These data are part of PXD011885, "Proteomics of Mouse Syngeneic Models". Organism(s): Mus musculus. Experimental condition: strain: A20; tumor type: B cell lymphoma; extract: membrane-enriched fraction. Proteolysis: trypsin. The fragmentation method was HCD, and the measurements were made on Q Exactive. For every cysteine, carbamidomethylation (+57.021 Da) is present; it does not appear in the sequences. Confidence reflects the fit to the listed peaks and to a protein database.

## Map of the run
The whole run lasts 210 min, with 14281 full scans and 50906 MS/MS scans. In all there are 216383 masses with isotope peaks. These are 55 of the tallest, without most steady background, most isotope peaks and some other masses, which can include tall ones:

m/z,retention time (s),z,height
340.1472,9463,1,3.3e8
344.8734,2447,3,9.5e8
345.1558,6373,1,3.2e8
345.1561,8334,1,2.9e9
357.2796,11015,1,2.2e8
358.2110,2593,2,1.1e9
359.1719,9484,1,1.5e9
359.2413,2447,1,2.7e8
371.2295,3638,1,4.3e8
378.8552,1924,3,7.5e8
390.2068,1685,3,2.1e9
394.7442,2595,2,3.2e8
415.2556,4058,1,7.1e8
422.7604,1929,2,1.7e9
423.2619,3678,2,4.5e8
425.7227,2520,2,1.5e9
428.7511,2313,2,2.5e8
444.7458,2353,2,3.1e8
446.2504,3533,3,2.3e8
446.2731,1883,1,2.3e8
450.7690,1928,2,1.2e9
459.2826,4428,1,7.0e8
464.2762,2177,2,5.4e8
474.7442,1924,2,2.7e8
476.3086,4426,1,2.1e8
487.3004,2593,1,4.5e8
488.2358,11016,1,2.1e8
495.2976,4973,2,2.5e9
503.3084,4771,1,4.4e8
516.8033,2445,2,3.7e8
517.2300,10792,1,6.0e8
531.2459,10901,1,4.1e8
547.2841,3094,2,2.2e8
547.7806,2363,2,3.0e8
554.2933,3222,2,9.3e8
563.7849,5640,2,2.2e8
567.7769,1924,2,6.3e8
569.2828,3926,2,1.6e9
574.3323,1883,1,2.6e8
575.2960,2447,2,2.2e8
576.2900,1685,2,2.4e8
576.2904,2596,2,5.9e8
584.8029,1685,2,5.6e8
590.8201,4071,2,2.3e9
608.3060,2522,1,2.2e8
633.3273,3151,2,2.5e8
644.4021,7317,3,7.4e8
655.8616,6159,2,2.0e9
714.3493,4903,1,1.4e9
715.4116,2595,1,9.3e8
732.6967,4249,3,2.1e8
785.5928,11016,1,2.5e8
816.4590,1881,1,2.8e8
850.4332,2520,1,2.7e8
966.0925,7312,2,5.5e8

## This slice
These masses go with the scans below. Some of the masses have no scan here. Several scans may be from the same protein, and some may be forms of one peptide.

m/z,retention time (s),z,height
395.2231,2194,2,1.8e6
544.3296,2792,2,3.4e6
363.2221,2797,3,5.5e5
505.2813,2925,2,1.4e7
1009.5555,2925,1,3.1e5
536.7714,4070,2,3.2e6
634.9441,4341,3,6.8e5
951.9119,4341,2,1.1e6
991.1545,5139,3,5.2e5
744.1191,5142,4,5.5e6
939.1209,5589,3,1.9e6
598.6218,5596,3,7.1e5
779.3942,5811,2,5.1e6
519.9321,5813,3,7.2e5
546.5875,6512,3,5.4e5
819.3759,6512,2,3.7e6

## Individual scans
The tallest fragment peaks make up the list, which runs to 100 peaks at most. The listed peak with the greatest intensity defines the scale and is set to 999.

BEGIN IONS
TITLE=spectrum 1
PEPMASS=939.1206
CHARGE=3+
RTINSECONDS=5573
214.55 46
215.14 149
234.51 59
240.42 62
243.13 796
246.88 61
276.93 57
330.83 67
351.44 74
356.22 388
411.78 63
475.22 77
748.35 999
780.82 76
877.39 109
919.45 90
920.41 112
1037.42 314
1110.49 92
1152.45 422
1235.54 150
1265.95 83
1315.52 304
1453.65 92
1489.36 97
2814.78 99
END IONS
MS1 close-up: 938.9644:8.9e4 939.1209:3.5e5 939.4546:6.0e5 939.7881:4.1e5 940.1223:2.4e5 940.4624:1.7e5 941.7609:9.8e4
Possible sequences: {"LELIQTSKPYVDIYDCEPSNSSEK": 0.90}
Protein: B-lymphocyte antigen CD20 (Ms4a1, P19437)
Labelled peaks:
ion	m/z
a2	215.14
b2	243.13
b3	356.22
internal PYVD	475.22
y7	748.35
y8	877.39
y9	1037.42
y10	1152.45
y11	1315.52

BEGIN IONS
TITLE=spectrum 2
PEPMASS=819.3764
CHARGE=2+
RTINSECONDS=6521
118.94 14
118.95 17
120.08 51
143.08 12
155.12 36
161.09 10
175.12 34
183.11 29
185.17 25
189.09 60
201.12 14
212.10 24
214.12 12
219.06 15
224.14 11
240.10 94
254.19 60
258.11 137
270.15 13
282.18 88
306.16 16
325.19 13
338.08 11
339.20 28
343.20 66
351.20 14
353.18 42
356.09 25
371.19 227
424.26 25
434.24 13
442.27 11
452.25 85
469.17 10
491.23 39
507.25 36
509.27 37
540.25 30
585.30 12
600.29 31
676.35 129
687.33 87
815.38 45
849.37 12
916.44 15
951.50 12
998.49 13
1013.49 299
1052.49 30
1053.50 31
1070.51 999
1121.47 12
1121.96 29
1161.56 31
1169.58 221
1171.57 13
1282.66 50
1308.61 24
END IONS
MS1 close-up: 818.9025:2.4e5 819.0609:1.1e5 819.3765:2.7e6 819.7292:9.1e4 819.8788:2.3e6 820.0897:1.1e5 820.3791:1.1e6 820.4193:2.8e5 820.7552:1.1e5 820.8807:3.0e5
Possible sequences: {"TSS[Phospho]LVGPTQSFFMR": 0.98}
Protein: B-lymphocyte antigen CD20 (Ms4a1, P19437)
Labelled peaks:
ion	m/z
imm F	120.08
a2	161.09
y1	175.12
b2	189.09
b3-H3PO4	258.11
y2	306.16
b3-H2O	338.08
b3	356.09
b4-H3PO4	371.19
b4	469.17
y8 2+	507.25
y10 2+	585.30
y4	600.29
y12-H3PO4 2+	676.35
y5	687.33
y6	815.38
y7	916.44
y8	1013.49
y9-H2O	1052.49
y9-H2O 13C	1053.50
y9	1070.51
y10	1169.58
y11	1282.66

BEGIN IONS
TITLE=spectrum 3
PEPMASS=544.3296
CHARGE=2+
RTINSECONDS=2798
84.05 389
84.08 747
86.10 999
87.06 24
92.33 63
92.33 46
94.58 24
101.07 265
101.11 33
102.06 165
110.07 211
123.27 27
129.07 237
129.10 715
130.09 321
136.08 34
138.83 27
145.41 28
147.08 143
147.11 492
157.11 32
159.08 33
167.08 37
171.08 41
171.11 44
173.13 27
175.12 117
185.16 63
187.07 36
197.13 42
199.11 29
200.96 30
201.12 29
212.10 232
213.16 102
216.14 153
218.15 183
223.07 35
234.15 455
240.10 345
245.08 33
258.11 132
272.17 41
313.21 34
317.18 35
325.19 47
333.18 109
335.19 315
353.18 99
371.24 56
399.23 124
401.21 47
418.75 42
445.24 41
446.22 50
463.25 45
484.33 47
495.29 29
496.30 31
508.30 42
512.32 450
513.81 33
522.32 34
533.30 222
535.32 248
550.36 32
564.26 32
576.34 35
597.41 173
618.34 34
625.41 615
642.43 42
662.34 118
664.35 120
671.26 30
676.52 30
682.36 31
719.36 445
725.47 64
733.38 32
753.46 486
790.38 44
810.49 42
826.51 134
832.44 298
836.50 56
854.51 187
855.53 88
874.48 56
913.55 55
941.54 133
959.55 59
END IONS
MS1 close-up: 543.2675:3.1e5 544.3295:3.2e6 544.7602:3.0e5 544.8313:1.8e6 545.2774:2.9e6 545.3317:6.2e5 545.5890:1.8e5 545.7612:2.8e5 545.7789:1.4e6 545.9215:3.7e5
Possible sequences: {"RLELIQTSK": 0.99}
Protein: B-lymphocyte antigen CD20 (Ms4a1, P19437)
Labelled peaks:
ion	m/z
imm E-H2O	84.05
imm K-NH3	84.08
imm L/I	86.10
imm Q	101.07
imm K	101.11
imm E	102.06
y1-H2O	129.10
y1-NH3	130.09
y1	147.11
y2-H2O	216.14
y2	234.15
b5 2+	313.21
y3-H2O	317.18
y3	335.19
a3	371.24
b3	399.23
b7-H2O 2+	418.75
y4-H2O	445.24
y4-NH3	446.22
y4	463.25
a4	484.33
b4-NH3	495.29
b4	512.32
prec-H2O 2+	535.32
y5	576.34
a5	597.41
b5	625.41
a6	725.47
b6	753.46
a7	826.51
b7-H2O	836.50
b7	854.51
a8	913.55
b8	941.54

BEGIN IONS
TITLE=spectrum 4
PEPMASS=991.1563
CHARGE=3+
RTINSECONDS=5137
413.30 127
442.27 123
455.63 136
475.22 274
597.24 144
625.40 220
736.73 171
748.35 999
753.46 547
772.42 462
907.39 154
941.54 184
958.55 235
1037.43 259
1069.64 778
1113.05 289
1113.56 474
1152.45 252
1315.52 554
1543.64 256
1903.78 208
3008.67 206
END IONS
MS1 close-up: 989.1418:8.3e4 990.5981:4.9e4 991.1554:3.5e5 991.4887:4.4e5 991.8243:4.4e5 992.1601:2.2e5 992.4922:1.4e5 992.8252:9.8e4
Relative to scan 1, this peptide measures about 156.11 Da heavier. Shared peaks include that scan's y7, y9, y10 and y11.
Possible sequences: {"RLELIQTSKPYVDIYDCEPSNSSEK": 0.90}
Protein: B-lymphocyte antigen CD20 (Ms4a1, P19437)
Labelled peaks:
ion	m/z
internal PYVD	475.22
b5	625.40
y7	748.35
b6	753.46
b13 2+	772.42
b8	941.54
y9	1037.43
b9	1069.64
y10	1152.45
y11	1315.52
y13	1543.64

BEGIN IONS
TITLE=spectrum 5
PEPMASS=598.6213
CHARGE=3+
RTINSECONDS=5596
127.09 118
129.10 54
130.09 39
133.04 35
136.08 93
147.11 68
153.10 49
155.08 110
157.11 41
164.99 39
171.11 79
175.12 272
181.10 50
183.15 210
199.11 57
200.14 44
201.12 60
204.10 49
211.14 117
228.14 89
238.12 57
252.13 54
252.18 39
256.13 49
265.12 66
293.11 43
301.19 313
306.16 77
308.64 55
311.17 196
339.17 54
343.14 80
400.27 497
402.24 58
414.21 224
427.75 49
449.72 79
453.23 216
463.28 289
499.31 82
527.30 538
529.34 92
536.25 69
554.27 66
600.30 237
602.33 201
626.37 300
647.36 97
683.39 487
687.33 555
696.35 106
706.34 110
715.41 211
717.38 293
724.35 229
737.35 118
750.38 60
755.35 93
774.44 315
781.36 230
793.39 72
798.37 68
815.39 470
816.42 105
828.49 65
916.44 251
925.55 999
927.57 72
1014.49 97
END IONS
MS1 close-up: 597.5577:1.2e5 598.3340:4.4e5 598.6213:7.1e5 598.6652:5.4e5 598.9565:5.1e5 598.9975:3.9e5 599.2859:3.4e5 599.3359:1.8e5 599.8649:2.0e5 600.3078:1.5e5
Compared with scan 2, the neutral mass is about 156.10 Da heavier. Shared peaks include that scan's y1, y2, y4, y5, y6 and y7.
Possible sequences: {"RTSS[Phospho]LVGPTQSFFMR": 0.55, "RTS[Phospho]SLVGPTQSFFMR": 0.35, "RT[Phospho]SSLVGPTQSFFMR": 0.10}
The fragments leave the site open.
Protein: B-lymphocyte antigen CD20 (Ms4a1, P19437)
Labelled peaks, taking the likeliest candidate:
ion	m/z
y1-H2O	157.11
y1	175.12
internal GPT	256.13
y2	306.16
b4-H3PO4	414.21
y7-H2O 2+	449.72
y3	453.23
b5-H3PO4	527.30
b10 2+	554.27
y4	600.30
b6-H3PO4	626.37
b7-H3PO4	683.39
y5	687.33
a6	696.35
b6	724.35
b7	781.36
y6-NH3	798.37
y6	815.39
y7	916.44

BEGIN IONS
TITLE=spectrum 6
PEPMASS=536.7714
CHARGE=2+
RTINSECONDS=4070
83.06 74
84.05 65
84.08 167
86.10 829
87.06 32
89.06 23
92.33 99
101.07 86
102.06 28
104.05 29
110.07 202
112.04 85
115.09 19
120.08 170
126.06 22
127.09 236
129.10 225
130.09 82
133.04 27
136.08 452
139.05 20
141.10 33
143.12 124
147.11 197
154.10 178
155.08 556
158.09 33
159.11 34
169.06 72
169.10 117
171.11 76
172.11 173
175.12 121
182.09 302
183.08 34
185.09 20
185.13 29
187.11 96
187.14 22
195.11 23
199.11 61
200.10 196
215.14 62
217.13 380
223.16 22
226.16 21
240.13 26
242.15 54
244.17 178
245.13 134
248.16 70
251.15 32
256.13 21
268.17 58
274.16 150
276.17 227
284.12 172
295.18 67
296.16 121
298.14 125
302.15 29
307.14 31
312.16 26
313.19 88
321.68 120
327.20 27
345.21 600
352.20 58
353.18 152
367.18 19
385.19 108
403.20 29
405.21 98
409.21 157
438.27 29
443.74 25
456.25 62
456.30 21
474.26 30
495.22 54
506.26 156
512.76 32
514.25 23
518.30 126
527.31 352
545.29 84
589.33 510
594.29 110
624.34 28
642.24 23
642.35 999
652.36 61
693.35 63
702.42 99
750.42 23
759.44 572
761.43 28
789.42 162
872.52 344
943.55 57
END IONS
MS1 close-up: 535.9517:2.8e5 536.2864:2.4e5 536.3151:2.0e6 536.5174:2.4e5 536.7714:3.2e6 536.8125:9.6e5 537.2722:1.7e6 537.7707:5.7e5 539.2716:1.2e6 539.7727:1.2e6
Possible sequences: {"[Acetyl]-SGPFPAEPTK": 0.99}
Protein: B-lymphocyte antigen CD20 (Ms4a1, P19437)
Labelled peaks:
ion	m/z
imm E-H2O	84.05
imm K-NH3	84.08
a1	102.06
imm F	120.08
y1-H2O	129.10
y1-NH3	130.09
y1	147.11
b2-H2O	169.06
y2	248.16
a3	256.13
b3	284.12
internal PAE	298.14
internal GPF	302.15
y6 2+	321.68
y3-H2O	327.20
y3	345.21
y8 2+	443.74
y4-H2O	456.25
y4	474.26
y5	545.29
y6-H2O	624.34
y6	642.35
y7	789.42
Looks chimeric with: QAIGIALETR [z=2] - y1 175.12, b2 200.10, y2 276.17, b3 313.19, y3 405.21, y4 518.30, y5 589.33, y6 702.42, y7 759.44, y8 872.52, y9 943.55

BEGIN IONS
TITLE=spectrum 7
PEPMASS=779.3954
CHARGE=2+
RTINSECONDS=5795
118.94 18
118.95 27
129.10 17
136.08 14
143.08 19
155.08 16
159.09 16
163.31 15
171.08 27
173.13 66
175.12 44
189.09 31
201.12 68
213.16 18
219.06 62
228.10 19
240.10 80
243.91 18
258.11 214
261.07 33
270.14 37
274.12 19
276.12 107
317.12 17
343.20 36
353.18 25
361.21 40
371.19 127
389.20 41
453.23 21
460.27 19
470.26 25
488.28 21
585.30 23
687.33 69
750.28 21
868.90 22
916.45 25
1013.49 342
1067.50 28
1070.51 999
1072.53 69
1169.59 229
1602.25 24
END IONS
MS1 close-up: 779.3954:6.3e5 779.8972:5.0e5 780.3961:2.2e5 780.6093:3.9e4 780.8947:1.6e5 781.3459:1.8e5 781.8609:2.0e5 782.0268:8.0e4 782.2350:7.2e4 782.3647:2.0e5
Compared with scan 2, this peptide measures about 79.96 Da lighter. The peaks in common include scan 2's b2, y1, y5, y7, y8, y9, y10 and y10 2+. Moved by the same mass: that scan's b3 to 276.12, b4 to 389.20.
Possible sequences: {"TSSLVGPTQSFFMR": 0.99}
Protein: B-lymphocyte antigen CD20 (Ms4a1, P19437)
Labelled peaks:
ion	m/z
internal GP	155.08
b2-H2O	171.08
internal SL-CO	173.13
y1	175.12
b2	189.09
internal SL	201.12
internal LV	213.16
b3-H2O	258.11
b3	276.12
a4	361.21
b4-H2O	371.19
b4	389.20
y3	453.23
b5-H2O	470.26
b5	488.28
y10 2+	585.30
y5	687.33
y7	916.45
y8	1013.49
y9	1070.51
y10	1169.59

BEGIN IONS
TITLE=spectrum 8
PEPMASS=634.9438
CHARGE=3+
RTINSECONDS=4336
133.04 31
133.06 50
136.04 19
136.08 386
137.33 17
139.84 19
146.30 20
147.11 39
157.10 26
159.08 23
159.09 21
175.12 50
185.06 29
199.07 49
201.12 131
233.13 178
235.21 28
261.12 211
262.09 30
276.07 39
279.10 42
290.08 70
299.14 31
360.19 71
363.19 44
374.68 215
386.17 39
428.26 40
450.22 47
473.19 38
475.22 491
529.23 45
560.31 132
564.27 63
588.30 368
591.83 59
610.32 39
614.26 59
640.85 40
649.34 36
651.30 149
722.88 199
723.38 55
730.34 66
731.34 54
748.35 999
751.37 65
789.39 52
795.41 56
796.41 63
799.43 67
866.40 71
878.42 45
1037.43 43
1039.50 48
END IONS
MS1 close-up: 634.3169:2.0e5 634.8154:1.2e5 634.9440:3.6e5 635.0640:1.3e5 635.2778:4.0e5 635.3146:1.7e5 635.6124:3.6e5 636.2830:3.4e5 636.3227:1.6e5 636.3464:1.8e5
Possible sequences: {"PYVDIYDCEPSNSSEK": 0.99}
Protein: B-lymphocyte antigen CD20 (Ms4a1, P19437)
Labelled peaks:
ion	m/z
imm C(cam)	133.04
imm Y	136.08
y1	147.11
a2	233.13
b2	261.12
internal CE-CO	262.09
internal DC	276.07
internal YD	279.10
internal CE	290.08
internal PSN	299.14
b3	360.19
y3	363.19
y7 2+	374.68
internal PSNS	386.17
y4	450.22
b4	475.22
a5	560.31
y5	564.27
b5	588.30
y6	651.30
a6	723.38
y7-H2O	730.34
y7	748.35
b6	751.37
b7	866.40
y9	1037.43

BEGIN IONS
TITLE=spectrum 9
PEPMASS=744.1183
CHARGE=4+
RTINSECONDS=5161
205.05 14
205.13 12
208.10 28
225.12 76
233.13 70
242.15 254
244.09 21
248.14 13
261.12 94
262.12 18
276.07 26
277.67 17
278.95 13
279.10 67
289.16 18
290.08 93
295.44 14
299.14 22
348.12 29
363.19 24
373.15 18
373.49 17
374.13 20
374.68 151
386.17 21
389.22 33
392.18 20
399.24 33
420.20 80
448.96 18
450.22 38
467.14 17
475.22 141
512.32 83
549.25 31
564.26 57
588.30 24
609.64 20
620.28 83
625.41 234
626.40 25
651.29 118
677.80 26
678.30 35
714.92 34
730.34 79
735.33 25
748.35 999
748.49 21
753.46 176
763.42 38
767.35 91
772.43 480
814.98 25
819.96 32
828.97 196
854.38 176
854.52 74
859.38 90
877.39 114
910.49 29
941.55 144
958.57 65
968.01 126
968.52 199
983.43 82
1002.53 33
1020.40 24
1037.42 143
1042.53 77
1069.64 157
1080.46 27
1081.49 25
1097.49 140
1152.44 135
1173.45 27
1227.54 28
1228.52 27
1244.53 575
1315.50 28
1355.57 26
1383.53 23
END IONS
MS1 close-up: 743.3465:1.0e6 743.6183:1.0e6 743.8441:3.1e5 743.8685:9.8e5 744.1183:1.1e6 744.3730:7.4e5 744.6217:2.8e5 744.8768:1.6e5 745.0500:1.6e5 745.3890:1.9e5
Possible sequences: {"RLELIQTSKPYVDIYDCEPSNSSEK isolated at M+2": 0.99}
Protein: B-lymphocyte antigen CD20 (Ms4a1, P19437)
Labelled peaks:
ion	m/z
internal PY-CO	233.13
internal IQ	242.15
internal PY	261.12
internal DC	276.07
internal YD	279.10
internal CE	290.08
y3	363.19
y7 2+	374.68
internal PSNS	386.17
internal KPY	389.22
internal DIY	392.18
b3	399.24
y4	450.22
internal PYVD	475.22
b4	512.32
y5	564.26
b5	625.41
y6	651.29
b12 2+	714.92
y7-H2O	730.34
y7	748.35
b6	753.46
b13-H2O 2+	763.42
b13 2+	772.43
b14-H2O 2+	819.96
b14 2+	828.97
b7	854.52
y8-H2O	859.38
y8	877.39
b15 2+	910.49
b8	941.55
b16 2+	968.01
y9-NH3	1020.40
y9	1037.42
b9	1069.64
y10	1152.44
y11	1315.50

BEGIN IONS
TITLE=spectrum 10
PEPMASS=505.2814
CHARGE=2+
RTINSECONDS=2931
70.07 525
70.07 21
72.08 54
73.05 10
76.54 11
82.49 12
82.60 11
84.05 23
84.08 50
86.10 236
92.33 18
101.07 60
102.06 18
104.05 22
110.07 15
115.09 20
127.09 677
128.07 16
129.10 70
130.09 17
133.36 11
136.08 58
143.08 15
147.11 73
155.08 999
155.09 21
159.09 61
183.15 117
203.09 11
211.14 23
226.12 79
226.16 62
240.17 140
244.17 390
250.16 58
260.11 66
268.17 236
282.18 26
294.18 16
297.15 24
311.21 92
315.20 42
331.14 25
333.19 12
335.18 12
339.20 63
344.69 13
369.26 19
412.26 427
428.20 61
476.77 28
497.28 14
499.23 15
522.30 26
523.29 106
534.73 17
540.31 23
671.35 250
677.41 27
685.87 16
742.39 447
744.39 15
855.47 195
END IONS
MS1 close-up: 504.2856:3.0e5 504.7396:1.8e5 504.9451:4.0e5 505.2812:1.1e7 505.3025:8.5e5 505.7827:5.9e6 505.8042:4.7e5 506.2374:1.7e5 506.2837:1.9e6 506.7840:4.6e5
Possible sequences: {"GPLAMQPAPK": 0.99}
Protein: B-lymphocyte antigen CD20 (Ms4a1, P19437)
Labelled peaks:
ion	m/z
imm P	70.07
imm Q-NH3	84.05
imm K-NH3	84.08
imm L/I	86.10
imm Q	101.07
imm M	104.05
a2	127.09
y1-H2O	129.10
y1-NH3	130.09
y1	147.11
b2	155.08
internal PL-CO	183.15
internal AM	203.09
internal PL	211.14
internal QP	226.12
y2-H2O	226.16
a3	240.17
y2	244.17
b3-H2O	250.16
internal MQ	260.11
b3	268.17
internal PLA	282.18
internal QPA	297.15
a4	311.21
y3	315.20
internal AMQ	331.14
b4	339.20
y4	412.26
internal AMQP	428.20
y9 2+	476.77
y5-NH3	523.29
y5	540.31
y6	671.35
y7	742.39
y8	855.47

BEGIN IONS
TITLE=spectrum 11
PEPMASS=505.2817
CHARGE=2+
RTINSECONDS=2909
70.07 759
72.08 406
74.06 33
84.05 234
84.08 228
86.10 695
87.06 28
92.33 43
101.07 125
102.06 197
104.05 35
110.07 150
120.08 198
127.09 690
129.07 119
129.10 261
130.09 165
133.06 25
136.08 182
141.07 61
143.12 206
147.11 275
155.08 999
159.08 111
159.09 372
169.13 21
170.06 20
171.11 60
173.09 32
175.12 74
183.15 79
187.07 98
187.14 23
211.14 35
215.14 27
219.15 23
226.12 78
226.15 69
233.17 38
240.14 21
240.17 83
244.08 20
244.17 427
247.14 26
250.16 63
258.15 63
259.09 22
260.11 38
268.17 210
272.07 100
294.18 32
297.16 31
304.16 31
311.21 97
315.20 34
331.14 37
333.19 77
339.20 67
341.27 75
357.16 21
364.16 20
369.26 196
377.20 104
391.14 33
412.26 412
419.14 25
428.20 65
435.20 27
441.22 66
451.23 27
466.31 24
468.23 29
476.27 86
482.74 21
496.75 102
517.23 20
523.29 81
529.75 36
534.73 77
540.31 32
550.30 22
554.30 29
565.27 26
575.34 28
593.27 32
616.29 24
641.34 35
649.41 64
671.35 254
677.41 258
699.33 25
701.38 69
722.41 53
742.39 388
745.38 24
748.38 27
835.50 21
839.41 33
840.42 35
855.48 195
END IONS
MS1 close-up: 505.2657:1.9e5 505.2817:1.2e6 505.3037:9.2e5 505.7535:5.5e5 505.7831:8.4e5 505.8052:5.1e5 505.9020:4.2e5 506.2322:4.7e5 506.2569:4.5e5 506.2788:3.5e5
Same precursor as scan 10 and at about the same time. Recurring here: scan 10's y1, y2, y3, y4, y5, y6, y7 and y8.
Possible sequences: {"GPLAMQPAPK": 0.99}
Protein: B-lymphocyte antigen CD20 (Ms4a1, P19437)
Labelled peaks:
ion	m/z
imm P	70.07
imm Q-NH3	84.05
imm K-NH3	84.08
imm L/I	86.10
imm Q	101.07
imm M	104.05
a2	127.09
y1-H2O	129.10
y1-NH3	130.09
y1	147.11
b2	155.08
internal PL-CO	183.15
internal PL	211.14
internal QP	226.12
y2-H2O	226.15
a3	240.17
y2	244.17
b3-H2O	250.16
internal MQ	260.11
b3	268.17
internal QPA	297.16
a4	311.21
y3	315.20
internal AMQ	331.14
b4	339.20
internal MQP	357.16
y4	412.26
internal AMQP	428.20
y5-NH3	523.29
y5	540.31
y6	671.35
y7	742.39
b8-H2O	748.38
y8	855.48

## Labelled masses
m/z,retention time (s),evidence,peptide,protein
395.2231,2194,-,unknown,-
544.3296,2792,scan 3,RLELIQTSK,Ms4a1
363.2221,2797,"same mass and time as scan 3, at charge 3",RLELIQTSK,Ms4a1
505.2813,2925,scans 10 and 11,GPLAMQPAPK,Ms4a1
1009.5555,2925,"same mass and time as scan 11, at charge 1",GPLAMQPAPK,Ms4a1
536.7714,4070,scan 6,[Acetyl]-SGPFPAEPTK,Ms4a1
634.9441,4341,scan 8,PYVDIYDCEPSNSSEK,Ms4a1
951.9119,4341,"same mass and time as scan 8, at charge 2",PYVDIYDCEPSNSSEK,Ms4a1
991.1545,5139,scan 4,RLELIQTSKPYVDIYDCEPSNSSEK,Ms4a1
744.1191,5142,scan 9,RLELIQTSKPYVDIYDCEPSNSSEK isolated at M+2,Ms4a1
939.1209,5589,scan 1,LELIQTSKPYVDIYDCEPSNSSEK,Ms4a1
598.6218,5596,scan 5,RTSS[Phospho]LVGPTQSFFMR (site uncertain),Ms4a1
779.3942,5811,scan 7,TSSLVGPTQSFFMR,Ms4a1
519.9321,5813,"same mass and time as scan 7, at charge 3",TSSLVGPTQSFFMR,Ms4a1
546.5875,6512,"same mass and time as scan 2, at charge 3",TSS[Phospho]LVGPTQSFFMR,Ms4a1
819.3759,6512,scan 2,TSS[Phospho]LVGPTQSFFMR,Ms4a1

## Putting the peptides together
- Scans 1, 2, 3, 4, 5, 6, 7, 8, 9, 10 and 11: 8 peptides of B-lymphocyte antigen CD20 (Ms4a1, P19437). These scans cover residues 2-21, 26-40 and 145-169 of its 291 residues.